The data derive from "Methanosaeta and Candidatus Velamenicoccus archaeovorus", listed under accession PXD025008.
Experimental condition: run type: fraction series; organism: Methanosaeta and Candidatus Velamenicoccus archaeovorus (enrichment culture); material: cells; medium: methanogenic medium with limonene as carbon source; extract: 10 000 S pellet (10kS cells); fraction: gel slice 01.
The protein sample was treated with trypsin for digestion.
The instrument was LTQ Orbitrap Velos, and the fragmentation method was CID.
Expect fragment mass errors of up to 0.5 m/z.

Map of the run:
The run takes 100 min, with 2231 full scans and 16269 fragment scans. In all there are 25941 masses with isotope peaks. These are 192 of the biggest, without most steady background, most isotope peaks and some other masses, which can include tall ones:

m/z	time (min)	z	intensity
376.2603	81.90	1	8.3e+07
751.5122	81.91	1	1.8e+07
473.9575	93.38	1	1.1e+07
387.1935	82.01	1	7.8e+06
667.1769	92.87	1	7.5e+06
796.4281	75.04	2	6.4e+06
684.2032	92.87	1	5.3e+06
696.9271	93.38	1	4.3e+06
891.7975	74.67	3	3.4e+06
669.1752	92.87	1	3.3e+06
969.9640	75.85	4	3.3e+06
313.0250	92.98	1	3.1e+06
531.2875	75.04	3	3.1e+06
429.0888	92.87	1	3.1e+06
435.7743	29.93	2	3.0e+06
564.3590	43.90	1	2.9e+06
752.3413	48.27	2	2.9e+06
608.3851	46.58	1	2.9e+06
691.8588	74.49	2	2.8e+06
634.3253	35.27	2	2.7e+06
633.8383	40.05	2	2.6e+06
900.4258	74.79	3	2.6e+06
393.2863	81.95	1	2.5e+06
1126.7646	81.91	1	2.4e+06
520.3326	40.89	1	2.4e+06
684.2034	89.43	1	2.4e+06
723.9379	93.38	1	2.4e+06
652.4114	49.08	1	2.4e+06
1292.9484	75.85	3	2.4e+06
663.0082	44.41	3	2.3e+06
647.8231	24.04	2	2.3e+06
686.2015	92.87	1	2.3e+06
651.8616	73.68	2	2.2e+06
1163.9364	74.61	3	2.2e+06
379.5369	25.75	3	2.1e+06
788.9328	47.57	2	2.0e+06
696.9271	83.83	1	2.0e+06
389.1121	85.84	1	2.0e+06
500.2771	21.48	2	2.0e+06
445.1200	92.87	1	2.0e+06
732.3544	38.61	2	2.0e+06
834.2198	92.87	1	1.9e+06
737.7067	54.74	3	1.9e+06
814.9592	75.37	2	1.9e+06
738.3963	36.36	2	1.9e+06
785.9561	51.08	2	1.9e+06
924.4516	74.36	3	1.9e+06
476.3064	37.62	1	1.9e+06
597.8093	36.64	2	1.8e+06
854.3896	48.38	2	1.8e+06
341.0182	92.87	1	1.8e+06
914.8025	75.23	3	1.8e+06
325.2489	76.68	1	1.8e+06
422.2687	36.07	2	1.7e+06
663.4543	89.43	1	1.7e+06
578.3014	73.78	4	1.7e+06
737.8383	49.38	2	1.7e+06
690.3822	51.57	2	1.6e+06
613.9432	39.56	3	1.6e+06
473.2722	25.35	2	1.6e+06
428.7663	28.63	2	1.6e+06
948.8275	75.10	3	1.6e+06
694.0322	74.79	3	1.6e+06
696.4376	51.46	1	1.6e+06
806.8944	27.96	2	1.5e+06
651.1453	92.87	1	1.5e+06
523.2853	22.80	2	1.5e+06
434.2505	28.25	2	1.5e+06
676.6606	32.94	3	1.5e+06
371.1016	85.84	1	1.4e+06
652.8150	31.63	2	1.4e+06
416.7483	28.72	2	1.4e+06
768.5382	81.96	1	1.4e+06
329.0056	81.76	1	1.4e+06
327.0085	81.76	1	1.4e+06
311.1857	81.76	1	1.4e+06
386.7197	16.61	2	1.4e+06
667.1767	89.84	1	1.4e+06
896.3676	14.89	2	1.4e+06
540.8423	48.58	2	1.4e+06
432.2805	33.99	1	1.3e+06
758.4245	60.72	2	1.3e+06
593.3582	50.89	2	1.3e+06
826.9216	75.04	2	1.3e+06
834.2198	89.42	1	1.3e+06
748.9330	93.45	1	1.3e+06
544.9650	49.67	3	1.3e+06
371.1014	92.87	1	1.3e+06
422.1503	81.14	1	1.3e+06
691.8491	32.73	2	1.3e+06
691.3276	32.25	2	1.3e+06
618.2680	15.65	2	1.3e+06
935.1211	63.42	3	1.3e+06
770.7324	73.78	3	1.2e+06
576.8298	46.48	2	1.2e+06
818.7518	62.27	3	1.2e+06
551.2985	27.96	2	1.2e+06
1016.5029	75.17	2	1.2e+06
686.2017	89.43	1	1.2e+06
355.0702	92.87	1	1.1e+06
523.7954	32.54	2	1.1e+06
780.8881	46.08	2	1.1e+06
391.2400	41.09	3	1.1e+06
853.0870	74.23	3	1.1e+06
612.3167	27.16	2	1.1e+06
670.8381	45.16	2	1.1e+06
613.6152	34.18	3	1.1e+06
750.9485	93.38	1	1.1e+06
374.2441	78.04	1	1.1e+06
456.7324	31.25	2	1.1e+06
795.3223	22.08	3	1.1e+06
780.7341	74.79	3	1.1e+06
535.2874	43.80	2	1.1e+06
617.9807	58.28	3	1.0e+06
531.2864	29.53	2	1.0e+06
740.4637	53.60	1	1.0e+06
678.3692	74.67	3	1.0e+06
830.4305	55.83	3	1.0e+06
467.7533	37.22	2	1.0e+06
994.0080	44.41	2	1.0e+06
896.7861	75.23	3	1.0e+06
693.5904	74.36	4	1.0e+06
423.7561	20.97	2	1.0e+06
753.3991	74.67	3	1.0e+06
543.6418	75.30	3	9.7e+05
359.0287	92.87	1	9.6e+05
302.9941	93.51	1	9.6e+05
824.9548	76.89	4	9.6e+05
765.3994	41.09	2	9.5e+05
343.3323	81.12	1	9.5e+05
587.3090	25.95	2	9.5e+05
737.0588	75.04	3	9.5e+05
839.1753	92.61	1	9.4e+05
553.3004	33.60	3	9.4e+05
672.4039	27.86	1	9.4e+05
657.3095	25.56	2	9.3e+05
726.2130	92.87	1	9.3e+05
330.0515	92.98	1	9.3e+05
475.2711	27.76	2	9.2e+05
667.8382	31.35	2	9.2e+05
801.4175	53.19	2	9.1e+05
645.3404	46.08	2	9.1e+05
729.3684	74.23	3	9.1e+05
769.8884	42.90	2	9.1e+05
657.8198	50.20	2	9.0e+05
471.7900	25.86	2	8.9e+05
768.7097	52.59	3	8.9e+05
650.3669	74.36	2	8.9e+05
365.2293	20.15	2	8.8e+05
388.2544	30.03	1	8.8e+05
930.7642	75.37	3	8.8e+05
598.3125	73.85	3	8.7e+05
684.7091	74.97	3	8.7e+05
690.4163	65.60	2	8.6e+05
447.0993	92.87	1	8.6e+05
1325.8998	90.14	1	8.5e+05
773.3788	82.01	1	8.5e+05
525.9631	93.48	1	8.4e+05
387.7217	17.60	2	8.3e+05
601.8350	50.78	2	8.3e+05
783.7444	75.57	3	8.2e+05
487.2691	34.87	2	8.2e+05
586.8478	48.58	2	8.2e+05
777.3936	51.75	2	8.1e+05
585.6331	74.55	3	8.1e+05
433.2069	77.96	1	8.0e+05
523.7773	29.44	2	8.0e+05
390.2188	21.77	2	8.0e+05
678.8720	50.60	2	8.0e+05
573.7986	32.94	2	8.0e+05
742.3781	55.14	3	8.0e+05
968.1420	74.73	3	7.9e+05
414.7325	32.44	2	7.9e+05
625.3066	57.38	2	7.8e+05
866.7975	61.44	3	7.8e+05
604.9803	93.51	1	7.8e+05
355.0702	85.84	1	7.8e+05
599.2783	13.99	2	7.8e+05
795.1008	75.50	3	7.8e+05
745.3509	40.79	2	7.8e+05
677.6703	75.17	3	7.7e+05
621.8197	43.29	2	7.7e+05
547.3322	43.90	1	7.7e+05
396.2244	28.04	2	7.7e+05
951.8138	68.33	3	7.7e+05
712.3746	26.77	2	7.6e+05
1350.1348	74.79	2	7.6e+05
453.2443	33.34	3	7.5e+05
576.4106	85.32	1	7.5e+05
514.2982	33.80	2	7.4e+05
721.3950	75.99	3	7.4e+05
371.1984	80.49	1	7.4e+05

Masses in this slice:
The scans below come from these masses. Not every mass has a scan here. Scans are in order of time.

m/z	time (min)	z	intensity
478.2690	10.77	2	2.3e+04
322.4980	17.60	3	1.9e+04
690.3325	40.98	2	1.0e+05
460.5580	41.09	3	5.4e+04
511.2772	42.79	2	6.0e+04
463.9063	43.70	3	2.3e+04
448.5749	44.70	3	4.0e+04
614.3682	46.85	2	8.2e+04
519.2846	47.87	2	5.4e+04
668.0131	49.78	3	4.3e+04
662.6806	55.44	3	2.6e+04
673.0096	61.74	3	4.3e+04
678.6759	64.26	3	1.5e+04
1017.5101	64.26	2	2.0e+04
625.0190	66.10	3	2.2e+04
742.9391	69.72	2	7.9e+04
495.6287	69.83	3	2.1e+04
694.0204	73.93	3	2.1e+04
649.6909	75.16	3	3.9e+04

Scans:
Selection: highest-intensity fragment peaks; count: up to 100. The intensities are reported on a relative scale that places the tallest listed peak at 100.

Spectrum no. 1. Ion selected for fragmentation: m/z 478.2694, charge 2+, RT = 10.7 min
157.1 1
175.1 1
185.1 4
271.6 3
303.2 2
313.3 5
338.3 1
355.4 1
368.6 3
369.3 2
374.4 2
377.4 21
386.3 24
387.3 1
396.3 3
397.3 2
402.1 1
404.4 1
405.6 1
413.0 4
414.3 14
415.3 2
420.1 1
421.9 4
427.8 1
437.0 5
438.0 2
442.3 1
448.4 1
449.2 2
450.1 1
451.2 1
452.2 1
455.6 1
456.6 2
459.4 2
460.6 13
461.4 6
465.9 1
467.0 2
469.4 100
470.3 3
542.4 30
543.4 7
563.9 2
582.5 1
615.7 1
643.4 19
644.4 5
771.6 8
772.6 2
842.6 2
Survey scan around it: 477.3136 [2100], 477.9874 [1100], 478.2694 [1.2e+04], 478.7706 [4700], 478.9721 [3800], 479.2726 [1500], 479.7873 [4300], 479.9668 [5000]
Assigned peaks: 303.2 y2, 542.4 y5, 271.6 y5^2, 643.4 y6, 771.6 y7, 421.9 y8^2, 185.1 b2, 313.3 b3, 414.3 b4, 377.4 y7-H2O^2, 396.3 b4-H2O, 386.3 y7^2 or a4, 469.4 precursor-H2O^2, 415.3 b4 M+1, 543.4 y5 M+1, 644.4 y6 M+1, 772.6 y7 M+1
Proposed peptide: IAQTPAAQR
Probability correct: 0.99

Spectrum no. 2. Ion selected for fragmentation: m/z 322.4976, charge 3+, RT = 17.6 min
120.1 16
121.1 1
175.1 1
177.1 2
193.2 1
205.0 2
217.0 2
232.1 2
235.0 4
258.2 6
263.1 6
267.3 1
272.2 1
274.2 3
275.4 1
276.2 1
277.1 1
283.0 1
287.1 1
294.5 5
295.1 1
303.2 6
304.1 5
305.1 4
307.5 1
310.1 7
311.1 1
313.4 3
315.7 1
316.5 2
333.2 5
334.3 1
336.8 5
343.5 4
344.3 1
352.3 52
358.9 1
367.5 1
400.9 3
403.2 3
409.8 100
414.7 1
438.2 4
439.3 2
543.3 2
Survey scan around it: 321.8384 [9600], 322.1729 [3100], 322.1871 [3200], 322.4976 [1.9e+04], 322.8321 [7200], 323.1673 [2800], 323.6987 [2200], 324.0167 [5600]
Assigned peaks: 333.2 y3, 352.3 y6^2, 409.8 y7^2, 263.1 b2, 120.1 imm. F
Proposed peptide: FDDRVTGR
Probability correct: 0.99

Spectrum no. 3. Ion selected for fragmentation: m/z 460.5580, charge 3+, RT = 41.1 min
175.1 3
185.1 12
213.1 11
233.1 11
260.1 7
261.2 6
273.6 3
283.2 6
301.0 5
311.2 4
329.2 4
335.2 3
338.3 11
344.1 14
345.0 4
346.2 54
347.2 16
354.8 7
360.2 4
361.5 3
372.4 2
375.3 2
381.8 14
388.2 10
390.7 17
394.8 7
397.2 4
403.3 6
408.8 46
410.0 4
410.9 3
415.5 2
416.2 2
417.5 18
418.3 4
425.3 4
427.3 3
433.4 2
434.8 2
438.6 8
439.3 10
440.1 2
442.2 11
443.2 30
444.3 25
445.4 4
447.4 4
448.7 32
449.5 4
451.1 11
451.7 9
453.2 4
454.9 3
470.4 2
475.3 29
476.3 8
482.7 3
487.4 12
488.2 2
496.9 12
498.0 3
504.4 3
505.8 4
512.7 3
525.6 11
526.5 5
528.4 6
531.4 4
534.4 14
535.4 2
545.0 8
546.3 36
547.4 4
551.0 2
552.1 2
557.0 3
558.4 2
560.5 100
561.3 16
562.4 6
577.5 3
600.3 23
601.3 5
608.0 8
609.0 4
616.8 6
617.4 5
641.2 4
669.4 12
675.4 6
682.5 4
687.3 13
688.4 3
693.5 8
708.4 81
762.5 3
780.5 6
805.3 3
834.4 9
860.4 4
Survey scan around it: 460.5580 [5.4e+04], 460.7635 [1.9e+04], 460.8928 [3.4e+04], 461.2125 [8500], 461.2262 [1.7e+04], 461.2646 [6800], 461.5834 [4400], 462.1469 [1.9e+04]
Assigned peaks: 388.2 y4, 475.3 y5, 546.3 y6, 693.5 y7, 780.5 y8, 390.7 y8^2, 487.4 b4, 600.3 b5, 687.3 b6, 344.1 b6^2, 834.4 b7, 496.9 b9^2, 338.3 y7-H2O^2, 381.8 y8-H2O^2, 669.4 b6-H2O, 408.8 b7-H2O^2, 476.3 y5 M+1, 488.2 b4 M+1, 547.4 y6 M+1, 601.3 b5 M+1, 688.4 b6 M+1
Proposed peptide: HDSFISFASSPGK
Probability correct: 0.99

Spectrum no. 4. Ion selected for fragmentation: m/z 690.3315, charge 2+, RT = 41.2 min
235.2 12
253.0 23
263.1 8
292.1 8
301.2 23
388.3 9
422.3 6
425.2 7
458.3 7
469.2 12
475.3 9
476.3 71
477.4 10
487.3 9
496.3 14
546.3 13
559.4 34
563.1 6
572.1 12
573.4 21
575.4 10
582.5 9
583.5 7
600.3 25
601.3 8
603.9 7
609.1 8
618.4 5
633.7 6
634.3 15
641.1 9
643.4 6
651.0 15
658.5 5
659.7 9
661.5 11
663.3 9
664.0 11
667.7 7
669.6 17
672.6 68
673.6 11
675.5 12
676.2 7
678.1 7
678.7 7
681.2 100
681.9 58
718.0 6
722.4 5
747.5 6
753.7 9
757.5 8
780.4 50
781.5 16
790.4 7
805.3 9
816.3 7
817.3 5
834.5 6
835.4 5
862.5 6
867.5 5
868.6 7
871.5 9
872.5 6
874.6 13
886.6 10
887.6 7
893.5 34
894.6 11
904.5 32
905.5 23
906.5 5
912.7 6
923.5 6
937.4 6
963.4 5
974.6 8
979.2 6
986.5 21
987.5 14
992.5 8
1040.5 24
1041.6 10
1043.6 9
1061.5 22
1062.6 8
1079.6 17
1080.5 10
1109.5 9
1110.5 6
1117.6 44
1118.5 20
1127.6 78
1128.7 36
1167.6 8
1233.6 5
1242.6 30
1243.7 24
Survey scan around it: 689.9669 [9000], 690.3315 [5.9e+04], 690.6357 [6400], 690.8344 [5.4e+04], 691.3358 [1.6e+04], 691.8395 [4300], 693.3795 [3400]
Same neutral mass as scan 3, in a different charge state and at about the same time. Shared peaks include that scan's b4, b5, b7, y4, y5, y6 and y8.
Assigned peaks: 301.2 y3, 388.3 y4, 475.3 y5, 546.3 y6, 780.4 y8, 893.5 y9, 1040.5 y10, 1127.6 y11, 1242.6 y12, 253.0 b2, 487.3 b4, 600.3 b5, 834.5 b7, 992.5 b9, 1079.6 b10, 1233.6 b12, 458.3 y5-NH3, 235.2 b2-H2O, 469.2 b4-H2O, 816.3 b7-H2O, 974.6 b9-H2O, 1061.5 b10-H2O, 681.2 precursor-H2O^2, 601.3 b5 M+1, 781.5 y8 M+1, 894.6 y9 M+1, 1041.6 y10 M+1, 1062.6 b10-H2O M+1, 1080.5 b10 M+1, 1128.7 y11 M+1, 1243.7 y12 M+1
Proposed peptide: HDSFISFASSPGK
Probability correct: 0.99

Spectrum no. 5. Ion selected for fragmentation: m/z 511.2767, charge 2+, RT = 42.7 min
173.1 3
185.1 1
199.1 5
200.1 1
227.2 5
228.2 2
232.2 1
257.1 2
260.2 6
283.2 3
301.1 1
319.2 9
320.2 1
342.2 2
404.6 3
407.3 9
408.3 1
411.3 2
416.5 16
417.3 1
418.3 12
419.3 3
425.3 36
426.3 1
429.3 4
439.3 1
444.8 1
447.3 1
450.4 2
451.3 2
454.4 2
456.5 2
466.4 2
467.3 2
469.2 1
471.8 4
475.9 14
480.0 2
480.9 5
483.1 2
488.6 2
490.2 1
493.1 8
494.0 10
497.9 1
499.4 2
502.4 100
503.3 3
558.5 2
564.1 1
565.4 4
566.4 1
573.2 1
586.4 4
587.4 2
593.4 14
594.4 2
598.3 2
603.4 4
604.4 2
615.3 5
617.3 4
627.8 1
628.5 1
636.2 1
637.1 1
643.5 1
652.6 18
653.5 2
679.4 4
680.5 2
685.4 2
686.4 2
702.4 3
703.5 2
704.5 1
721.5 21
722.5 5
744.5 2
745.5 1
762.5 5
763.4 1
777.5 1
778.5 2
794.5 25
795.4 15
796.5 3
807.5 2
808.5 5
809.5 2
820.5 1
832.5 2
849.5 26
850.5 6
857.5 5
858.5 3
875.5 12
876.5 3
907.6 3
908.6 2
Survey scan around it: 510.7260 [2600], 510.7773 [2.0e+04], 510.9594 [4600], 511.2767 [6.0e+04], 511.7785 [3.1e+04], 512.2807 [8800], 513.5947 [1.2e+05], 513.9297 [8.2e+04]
Assigned peaks: 260.2 y2, 407.3 y3, 593.4 y4, 721.5 y5, 849.5 y6, 425.3 y6^2, 475.9 y7^2, 173.1 b2, 429.3 b4, 615.3 b5, 762.5 b6, 875.5 b7, 832.5 y6-NH3, 283.2 b3-H2O, 857.5 b7-H2O, 502.4 precursor-H2O^2, 408.3 y3 M+1, 594.4 y4 M+1, 722.5 y5 M+1, 763.4 b6 M+1, 850.5 y6 M+1, 876.5 b7 M+1
Proposed peptide: ATQQWFLK
Probability correct: 0.99

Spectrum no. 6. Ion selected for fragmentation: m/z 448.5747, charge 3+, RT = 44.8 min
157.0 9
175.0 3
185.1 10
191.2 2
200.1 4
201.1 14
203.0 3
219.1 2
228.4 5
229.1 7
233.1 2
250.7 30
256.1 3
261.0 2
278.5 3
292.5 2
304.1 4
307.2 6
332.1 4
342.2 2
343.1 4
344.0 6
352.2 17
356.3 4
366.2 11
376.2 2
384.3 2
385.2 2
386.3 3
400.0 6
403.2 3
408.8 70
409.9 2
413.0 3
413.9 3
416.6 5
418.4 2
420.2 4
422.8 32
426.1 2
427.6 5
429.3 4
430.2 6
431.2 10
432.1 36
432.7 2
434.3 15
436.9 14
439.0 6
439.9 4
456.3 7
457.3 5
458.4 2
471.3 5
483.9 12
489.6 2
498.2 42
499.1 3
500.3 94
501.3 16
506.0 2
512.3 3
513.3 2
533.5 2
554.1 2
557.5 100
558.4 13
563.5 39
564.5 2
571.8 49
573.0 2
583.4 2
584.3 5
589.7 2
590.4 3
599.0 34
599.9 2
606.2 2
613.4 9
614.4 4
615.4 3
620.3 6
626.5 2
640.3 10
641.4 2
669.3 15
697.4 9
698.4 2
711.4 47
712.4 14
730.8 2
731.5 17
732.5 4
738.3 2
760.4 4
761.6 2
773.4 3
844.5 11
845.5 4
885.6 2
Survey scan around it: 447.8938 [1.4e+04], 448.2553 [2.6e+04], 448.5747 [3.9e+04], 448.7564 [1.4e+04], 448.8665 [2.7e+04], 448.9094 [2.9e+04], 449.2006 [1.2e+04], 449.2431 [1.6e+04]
Assigned peaks: 403.2 y3, 500.3 y4, 250.7 y4^2, 613.4 y5, 760.4 y6, 506.0 y8^2, 563.5 y9^2, 599.0 y10^2, 219.1 b2, 584.3 b5, 731.5 b6, 366.2 b6^2, 844.5 b7, 422.8 b7^2, 201.1 b2-H2O, 191.2 a2, 501.3 y4 M+1, 614.4 y5 M+1, 732.5 b6 M+1, 761.6 y6 M+1, 845.5 b7 M+1
Proposed peptide: FADHLFLPQQK
Probability correct: 0.99

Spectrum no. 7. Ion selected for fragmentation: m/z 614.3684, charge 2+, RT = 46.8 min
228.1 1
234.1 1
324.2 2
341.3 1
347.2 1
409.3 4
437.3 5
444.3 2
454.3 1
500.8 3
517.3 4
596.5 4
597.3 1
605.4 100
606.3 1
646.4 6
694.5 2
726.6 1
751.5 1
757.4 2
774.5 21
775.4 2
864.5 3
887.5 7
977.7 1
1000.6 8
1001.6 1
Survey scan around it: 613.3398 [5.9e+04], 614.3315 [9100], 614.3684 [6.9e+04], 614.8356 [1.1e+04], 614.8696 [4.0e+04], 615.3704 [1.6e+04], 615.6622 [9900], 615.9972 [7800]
Assigned peaks: 347.2 y3, 517.3 y5, 646.4 y6, 774.5 y7, 887.5 y8, 1000.6 y9, 500.8 y9^2, 228.1 b2, 341.3 b3, 454.3 b4, 757.4 y7-NH3, 324.2 b3-NH3, 437.3 b4-NH3, 864.5 b8-NH3, 605.4 precursor-H2O^2, 775.4 y7 M+1, 1001.6 y9 M+1
Proposed peptide: QVLIQEGLLSK
Probability correct: 0.99

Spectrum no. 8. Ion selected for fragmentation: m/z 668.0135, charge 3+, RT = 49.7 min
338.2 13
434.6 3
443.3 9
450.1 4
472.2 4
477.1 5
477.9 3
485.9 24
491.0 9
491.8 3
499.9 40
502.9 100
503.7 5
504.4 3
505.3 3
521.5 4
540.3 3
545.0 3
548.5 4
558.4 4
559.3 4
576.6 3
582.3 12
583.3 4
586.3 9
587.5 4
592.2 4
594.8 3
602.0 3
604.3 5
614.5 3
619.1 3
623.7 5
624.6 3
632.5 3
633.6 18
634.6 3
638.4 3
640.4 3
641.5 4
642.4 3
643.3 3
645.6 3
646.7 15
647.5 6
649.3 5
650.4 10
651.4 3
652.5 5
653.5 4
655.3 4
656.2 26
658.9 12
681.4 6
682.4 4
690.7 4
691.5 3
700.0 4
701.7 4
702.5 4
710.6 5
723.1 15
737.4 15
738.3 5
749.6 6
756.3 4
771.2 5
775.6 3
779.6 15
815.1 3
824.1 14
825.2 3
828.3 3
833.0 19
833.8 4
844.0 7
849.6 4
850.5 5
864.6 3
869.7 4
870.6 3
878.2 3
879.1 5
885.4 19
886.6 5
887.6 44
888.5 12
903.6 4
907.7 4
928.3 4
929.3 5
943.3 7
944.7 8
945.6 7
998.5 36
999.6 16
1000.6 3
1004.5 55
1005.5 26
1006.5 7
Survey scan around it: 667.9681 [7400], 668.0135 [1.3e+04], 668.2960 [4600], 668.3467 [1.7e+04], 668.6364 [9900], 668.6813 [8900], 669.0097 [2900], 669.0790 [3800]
Assigned peaks: 850.5 y8, 1004.5 y10, 502.9 y10^2, 885.4 b8, 443.3 b8^2, 998.5 b9, 499.9 b9^2, 633.6 b12^2, 491.0 b9-H2O^2, 737.4 y7 or y14^2, 886.6 b8 M+1, 999.6 b9 M+1, 1005.5 y10 M+1
Proposed peptide: VREGSLENIPGIGM[+15.9949]DLASK
Probability correct: 0.99

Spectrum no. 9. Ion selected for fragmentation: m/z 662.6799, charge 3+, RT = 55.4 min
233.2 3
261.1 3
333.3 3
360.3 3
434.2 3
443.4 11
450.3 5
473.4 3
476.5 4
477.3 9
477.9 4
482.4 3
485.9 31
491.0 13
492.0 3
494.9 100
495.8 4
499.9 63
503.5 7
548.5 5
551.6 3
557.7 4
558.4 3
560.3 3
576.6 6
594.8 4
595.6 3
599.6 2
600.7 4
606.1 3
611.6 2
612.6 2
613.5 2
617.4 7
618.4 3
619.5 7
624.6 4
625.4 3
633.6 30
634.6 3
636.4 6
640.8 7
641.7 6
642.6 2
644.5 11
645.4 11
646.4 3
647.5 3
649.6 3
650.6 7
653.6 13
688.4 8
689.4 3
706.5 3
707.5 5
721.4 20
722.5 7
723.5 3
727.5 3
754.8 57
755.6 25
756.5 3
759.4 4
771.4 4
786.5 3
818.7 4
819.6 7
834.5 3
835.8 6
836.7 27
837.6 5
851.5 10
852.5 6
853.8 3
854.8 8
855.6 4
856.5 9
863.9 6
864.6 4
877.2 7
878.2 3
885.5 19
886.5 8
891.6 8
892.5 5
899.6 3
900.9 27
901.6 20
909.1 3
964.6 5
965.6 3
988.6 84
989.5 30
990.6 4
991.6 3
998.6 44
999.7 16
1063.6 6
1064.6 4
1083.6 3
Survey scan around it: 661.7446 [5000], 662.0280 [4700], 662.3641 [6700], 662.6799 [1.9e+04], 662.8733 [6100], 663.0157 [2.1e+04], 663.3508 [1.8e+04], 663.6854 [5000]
Compared with scan 8, this peptide measures about 16.00 Da lighter. Shared peaks include that scan's b8, b8^2, b9, b9^2 and b12^2. Moved by the same mass, divided by the ion's charge: that scan's y8 to 834.5, y10 to 988.6, y10^2 to 494.9.
Assigned peaks: 721.4 y7, 834.5 y8, 891.6 y9, 988.6 y10, 494.9 y10^2, 771.4 b7, 885.5 b8, 443.4 b8^2, 998.6 b9, 499.9 b9^2, 633.6 b12^2, 485.9 y10-H2O^2, 491.0 b9-H2O^2, 722.5 y7 M+1, 886.5 b8 M+1, 892.5 y9 M+1, 989.5 y10 M+1, 999.7 b9 M+1
Proposed peptide: VREGSLENIPGIGMDLASK
Probability correct: 0.99

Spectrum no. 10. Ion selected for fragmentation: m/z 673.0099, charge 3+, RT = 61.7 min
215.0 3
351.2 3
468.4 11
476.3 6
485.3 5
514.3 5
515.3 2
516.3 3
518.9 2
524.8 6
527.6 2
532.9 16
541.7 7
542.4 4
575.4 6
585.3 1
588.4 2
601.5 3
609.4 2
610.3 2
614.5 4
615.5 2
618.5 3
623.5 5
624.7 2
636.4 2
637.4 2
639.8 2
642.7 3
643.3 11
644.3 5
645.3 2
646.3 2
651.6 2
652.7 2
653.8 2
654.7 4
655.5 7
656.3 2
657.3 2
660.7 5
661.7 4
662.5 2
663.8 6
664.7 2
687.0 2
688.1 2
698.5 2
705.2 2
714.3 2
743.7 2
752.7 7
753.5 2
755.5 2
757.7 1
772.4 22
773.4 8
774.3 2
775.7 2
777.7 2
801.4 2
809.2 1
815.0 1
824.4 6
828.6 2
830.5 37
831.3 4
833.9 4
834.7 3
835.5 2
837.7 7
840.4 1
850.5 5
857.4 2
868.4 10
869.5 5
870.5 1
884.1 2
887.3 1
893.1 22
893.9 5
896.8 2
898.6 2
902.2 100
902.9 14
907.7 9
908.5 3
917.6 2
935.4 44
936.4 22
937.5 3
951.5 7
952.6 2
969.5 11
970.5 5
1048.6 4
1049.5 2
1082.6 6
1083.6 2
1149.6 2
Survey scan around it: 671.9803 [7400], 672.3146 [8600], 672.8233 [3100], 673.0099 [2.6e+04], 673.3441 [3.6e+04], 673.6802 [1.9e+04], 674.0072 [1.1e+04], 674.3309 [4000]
Assigned peaks: 351.2 y3, 514.3 y4, 643.3 y5, 772.4 y6, 935.4 y7, 468.4 y7^2, 1048.6 y8, 524.8 y8^2, 1149.6 y9, 575.4 y9^2, 902.2 y15^2, 868.4 b8, 969.5 b9, 485.3 b9^2, 1082.6 b10, 623.5 b11^2, 688.1 b12^2, 833.9 b14^2, 907.7 b15^2, 893.1 y15-H2O^2, 532.9 b10-H2O^2, 515.3 y4 M+1, 644.3 y5 M+1, 773.4 y6 M+1, 869.5 b8 M+1, 936.4 y7 M+1, 970.5 b9 M+1, 1049.5 y8 M+1, 1083.6 b10 M+1
Proposed peptide: TIEEKPAVTIYEEYFGK
Probability correct: 0.99

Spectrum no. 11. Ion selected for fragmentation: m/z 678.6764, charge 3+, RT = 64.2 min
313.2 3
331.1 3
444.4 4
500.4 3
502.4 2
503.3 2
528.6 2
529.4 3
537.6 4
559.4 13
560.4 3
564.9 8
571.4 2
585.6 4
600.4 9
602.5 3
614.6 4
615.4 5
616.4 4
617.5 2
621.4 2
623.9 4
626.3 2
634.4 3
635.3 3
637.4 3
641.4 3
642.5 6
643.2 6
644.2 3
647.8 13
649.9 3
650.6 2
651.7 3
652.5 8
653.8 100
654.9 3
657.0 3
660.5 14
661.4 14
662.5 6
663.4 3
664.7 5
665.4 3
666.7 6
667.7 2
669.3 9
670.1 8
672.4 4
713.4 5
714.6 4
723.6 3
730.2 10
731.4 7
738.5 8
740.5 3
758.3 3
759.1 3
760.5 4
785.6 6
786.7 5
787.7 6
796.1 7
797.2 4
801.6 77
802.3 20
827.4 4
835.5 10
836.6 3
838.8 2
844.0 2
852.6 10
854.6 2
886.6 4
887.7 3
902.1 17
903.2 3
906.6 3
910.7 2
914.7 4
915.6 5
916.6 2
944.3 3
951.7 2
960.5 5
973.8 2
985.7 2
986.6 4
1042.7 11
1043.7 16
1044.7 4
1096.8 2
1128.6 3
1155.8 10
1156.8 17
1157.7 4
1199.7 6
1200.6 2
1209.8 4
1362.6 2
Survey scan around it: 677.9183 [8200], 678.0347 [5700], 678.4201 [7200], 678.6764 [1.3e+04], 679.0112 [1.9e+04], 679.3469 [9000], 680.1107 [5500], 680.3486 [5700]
Assigned peaks: 559.4 y5, 672.4 y6, 835.5 y7, 906.6 y8, 623.9 y12^2, 660.5 b7, 960.5 b11, 1128.6 b13, 1199.7 b14, 600.4 b14^2, 1362.6 b15, 738.5 b16^2, 852.6 b18^2, 902.1 b19^2, 827.4 b10-H2O, 560.4 y5 M+1, 836.6 y7 M+1, 1200.6 b14 M+1
Proposed peptide: TGTVTEAAGGDPAAYLDLVRG
Probability correct: 0.99

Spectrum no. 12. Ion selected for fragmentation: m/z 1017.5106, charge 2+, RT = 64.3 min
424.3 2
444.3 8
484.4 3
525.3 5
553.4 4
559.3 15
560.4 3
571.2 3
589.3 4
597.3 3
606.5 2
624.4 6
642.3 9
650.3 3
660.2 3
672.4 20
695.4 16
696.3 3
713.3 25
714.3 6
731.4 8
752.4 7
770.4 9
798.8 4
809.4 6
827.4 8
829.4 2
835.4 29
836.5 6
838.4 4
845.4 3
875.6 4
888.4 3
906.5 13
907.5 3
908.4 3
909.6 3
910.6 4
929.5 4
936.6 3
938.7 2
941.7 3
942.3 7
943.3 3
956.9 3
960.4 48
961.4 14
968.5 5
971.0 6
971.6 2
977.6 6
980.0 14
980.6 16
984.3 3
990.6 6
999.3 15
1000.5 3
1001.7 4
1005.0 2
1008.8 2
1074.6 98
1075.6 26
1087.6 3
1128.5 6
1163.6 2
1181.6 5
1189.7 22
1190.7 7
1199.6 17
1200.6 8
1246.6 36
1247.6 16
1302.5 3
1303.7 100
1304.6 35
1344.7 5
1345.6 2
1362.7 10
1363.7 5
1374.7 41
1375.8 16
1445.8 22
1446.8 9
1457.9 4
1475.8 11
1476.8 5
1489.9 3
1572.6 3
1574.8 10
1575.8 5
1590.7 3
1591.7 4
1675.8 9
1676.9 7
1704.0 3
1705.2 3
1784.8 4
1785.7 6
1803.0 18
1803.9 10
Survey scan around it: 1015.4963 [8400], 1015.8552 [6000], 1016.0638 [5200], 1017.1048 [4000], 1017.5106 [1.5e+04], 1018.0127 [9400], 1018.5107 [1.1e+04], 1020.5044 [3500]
Same neutral mass as scan 11, at another charge and at about the same time. The peaks in common include scan 11's b11, b13, b14, b15, y5, y6, y7 and y8.
Assigned peaks: 444.3 y4, 559.3 y5, 672.4 y6, 835.4 y7, 906.5 y8, 977.6 y9, 1074.6 y10, 1189.7 y11, 1246.6 y12, 1303.7 y13, 1374.7 y14, 1445.8 y15, 1574.8 y16, 1675.8 y17, 838.4 y17^2, 589.3 b6, 731.4 b8, 845.4 b10, 960.4 b11, 1128.5 b13, 1199.6 b14, 1362.7 b15, 1475.8 b16, 1590.7 b17, 1803.0 b19, 980.0 b20^2, 571.2 b6-H2O, 642.3 b7-H2O, 713.3 b8-H2O, 770.4 b9-H2O, 827.4 b10-H2O, 1181.6 b14-H2O, 1344.7 b15-H2O, 1572.6 b17-H2O, 1784.8 b19-H2O, 560.4 y5 M+1, 714.3 b8-H2O M+1, 836.5 y7 M+1, 907.5 y8 M+1, 961.4 b11 M+1, 1075.6 y10 M+1, 1190.7 y11 M+1, 1200.6 b14 M+1, 1247.6 y12 M+1, 1304.6 y13 M+1, 1345.6 b15-H2O M+1, 1363.7 b15 M+1, 1375.8 y14 M+1, 1446.8 y15 M+1, 1476.8 b16 M+1, 1575.8 y16 M+1, 1676.9 y17 M+1, 1785.7 b19-H2O M+1, 1803.9 b19 M+1
Proposed peptide: TGTVTEAAGGDPAAYLDLVRG
Probability correct: 0.99

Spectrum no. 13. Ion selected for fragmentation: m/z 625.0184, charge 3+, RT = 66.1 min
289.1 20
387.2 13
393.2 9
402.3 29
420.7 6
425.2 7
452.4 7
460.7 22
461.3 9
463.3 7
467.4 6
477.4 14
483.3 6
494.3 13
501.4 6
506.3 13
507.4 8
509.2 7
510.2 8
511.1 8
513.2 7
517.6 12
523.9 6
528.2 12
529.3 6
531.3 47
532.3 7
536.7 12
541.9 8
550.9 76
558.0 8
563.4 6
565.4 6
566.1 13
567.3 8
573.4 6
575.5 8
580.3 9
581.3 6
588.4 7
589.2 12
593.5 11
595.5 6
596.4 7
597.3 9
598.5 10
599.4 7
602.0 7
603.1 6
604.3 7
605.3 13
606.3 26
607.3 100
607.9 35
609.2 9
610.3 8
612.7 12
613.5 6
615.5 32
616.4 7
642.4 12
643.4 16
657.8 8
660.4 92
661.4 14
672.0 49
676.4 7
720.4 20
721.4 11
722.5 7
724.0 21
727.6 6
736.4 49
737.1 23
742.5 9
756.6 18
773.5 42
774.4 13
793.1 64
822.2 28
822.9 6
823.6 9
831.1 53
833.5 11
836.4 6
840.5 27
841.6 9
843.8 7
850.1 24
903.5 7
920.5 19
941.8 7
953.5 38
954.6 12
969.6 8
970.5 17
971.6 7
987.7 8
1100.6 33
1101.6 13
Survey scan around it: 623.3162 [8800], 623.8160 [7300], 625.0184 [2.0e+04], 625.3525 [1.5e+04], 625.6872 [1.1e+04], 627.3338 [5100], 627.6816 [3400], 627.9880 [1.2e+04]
Assigned peaks: 289.1 y2, 402.3 y3, 531.3 y4, 660.4 y5, 773.5 y6, 387.2 y6^2, 920.5 y7, 517.6 y8^2, 831.1 y14^2, 483.3 b5, 840.5 b8, 420.7 b8^2, 953.5 b9, 477.4 b9^2, 1100.6 b10, 550.9 b10^2, 607.3 b11^2, 672.0 b12^2, 736.4 b13^2, 793.1 b14^2, 850.1 b15^2, 642.4 y5-H2O, 643.4 y5-NH3, 903.5 y7-NH3, 598.5 b11-H2O^2, 532.3 y4 M+1, 661.4 y5 M+1, 774.4 y6 M+1, 841.6 b8 M+1, 954.6 b9 M+1, 1101.6 b10 M+1
Proposed peptide: VLAAKEDILFLEELNR
Probability correct: 0.99

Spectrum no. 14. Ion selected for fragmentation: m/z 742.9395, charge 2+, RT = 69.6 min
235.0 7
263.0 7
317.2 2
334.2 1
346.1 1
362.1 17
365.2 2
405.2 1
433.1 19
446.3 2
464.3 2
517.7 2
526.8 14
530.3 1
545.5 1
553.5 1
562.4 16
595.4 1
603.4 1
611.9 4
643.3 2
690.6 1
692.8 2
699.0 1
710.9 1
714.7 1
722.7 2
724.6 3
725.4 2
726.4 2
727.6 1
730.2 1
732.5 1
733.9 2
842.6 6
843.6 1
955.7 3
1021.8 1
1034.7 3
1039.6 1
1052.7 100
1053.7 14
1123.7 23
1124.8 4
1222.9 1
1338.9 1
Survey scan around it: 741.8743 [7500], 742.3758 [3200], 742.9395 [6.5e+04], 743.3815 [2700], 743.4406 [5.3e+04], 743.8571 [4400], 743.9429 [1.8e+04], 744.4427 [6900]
Assigned peaks: 446.3 y4, 842.6 y8, 955.7 y9, 1052.7 y10, 526.8 y10^2, 1123.7 y11, 562.4 y11^2, 611.9 y12^2, 263.0 b2, 362.1 b3, 433.1 b4, 643.3 b6, 1034.7 y10-H2O, 517.7 y10-H2O^2, 726.4 b7-H2O, 235.0 a2, 733.9 precursor-H2O^2, 843.6 y8 M+1, 1053.7 y10 M+1, 1124.8 y11 M+1
Proposed peptide: DFVAPLTPVVSVIK
Probability correct: 0.99

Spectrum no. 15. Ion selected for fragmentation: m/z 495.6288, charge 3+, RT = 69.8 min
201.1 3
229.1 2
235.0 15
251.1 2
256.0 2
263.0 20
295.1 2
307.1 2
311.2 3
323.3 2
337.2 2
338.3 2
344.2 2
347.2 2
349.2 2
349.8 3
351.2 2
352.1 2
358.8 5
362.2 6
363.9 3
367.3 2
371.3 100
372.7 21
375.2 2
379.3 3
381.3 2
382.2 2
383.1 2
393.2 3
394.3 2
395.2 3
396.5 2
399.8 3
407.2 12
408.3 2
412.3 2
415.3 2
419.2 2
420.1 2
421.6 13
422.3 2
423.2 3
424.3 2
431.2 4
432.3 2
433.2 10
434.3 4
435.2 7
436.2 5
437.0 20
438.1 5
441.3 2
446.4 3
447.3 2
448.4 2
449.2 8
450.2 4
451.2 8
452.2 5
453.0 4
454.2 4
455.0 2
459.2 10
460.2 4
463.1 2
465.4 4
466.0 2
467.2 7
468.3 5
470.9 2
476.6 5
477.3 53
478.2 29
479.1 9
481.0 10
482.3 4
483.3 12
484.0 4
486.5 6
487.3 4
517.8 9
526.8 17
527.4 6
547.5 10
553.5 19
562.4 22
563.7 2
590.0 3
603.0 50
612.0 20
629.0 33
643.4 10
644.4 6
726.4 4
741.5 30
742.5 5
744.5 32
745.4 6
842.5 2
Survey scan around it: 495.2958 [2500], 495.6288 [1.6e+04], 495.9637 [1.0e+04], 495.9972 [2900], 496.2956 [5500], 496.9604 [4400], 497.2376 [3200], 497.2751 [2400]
The same neutral mass as scan 14, in a different charge state and at about the same time. The peaks in common include scan 14's b2, b4, b6, y8, y10^2, y11^2 and y12^2.
Assigned peaks: 741.5 y7, 371.3 y7^2, 842.5 y8, 526.8 y10^2, 562.4 y11^2, 612.0 y12^2, 263.0 b2, 433.2 b4, 643.4 b6, 744.5 b7, 372.7 b7^2, 517.8 y10-H2O^2, 553.5 y11-H2O^2, 603.0 y12-H2O^2, 344.2 b3-H2O, 235.0 a2, 421.6 b8^2 or y8^2, 434.3 b4 M+1, 742.5 y7 M+1, 745.4 b7 M+1
Proposed peptide: DFVAPLTPVVSVIK
Probability correct: 0.99

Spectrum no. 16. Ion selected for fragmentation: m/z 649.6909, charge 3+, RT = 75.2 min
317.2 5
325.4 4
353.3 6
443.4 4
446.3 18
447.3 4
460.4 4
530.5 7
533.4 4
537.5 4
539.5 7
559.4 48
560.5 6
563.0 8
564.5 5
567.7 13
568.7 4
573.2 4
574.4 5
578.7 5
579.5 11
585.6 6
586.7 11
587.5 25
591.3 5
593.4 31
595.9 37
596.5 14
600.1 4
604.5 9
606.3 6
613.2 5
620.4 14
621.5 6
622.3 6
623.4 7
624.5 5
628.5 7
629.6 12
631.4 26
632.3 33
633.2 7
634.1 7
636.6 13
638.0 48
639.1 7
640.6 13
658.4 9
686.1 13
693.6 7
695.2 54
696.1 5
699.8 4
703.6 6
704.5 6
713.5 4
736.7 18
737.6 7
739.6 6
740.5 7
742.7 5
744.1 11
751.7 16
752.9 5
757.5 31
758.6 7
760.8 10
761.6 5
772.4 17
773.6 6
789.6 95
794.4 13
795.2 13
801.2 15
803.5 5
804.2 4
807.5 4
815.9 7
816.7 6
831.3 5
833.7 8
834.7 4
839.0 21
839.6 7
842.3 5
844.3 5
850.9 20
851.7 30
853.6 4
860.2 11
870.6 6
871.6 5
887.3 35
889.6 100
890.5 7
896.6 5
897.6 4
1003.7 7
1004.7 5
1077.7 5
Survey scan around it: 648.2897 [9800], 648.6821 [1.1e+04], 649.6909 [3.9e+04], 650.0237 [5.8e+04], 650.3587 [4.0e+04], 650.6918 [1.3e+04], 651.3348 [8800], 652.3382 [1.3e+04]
Assigned peaks: 317.2 y3, 446.3 y4, 559.4 y5, 772.4 y7, 1077.7 y10, 595.9 y11^2, 860.2 y16^2, 443.4 b4, 757.5 b7, 870.6 b8, 695.2 b13^2, 751.7 b14^2, 887.3 b17^2, 744.1 y14-H2O^2, 579.5 b11-H2O^2, 686.1 b13-H2O^2, 636.6 b12-H2O^2 or y12-H2O^2, 658.4 y6 or b6, 447.3 y4 M+1, 560.5 y5 M+1, 758.6 b7 M+1, 773.6 y7 M+1
Proposed peptide: LDITTNVLGTFNVLEAAR
Probability correct: 0.99

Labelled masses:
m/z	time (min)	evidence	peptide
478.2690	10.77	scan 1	IAQTPAAQR
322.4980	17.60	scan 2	FDDRVTGR
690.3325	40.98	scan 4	HDSFISFASSPGK
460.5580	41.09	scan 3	HDSFISFASSPGK
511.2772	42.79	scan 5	ATQQWFLK
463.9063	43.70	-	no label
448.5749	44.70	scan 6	FADHLFLPQQK
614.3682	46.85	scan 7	QVLIQEGLLSK
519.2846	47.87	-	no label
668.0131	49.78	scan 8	VREGSLENIPGIGM[+15.9949]DLASK
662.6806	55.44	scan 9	VREGSLENIPGIGMDLASK
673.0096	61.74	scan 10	TIEEKPAVTIYEEYFGK
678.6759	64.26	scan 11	TGTVTEAAGGDPAAYLDLVRG
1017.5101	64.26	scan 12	TGTVTEAAGGDPAAYLDLVRG
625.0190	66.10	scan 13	VLAAKEDILFLEELNR
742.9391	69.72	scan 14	DFVAPLTPVVSVIK
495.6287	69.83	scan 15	DFVAPLTPVVSVIK
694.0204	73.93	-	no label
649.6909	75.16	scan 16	LDITTNVLGTFNVLEAAR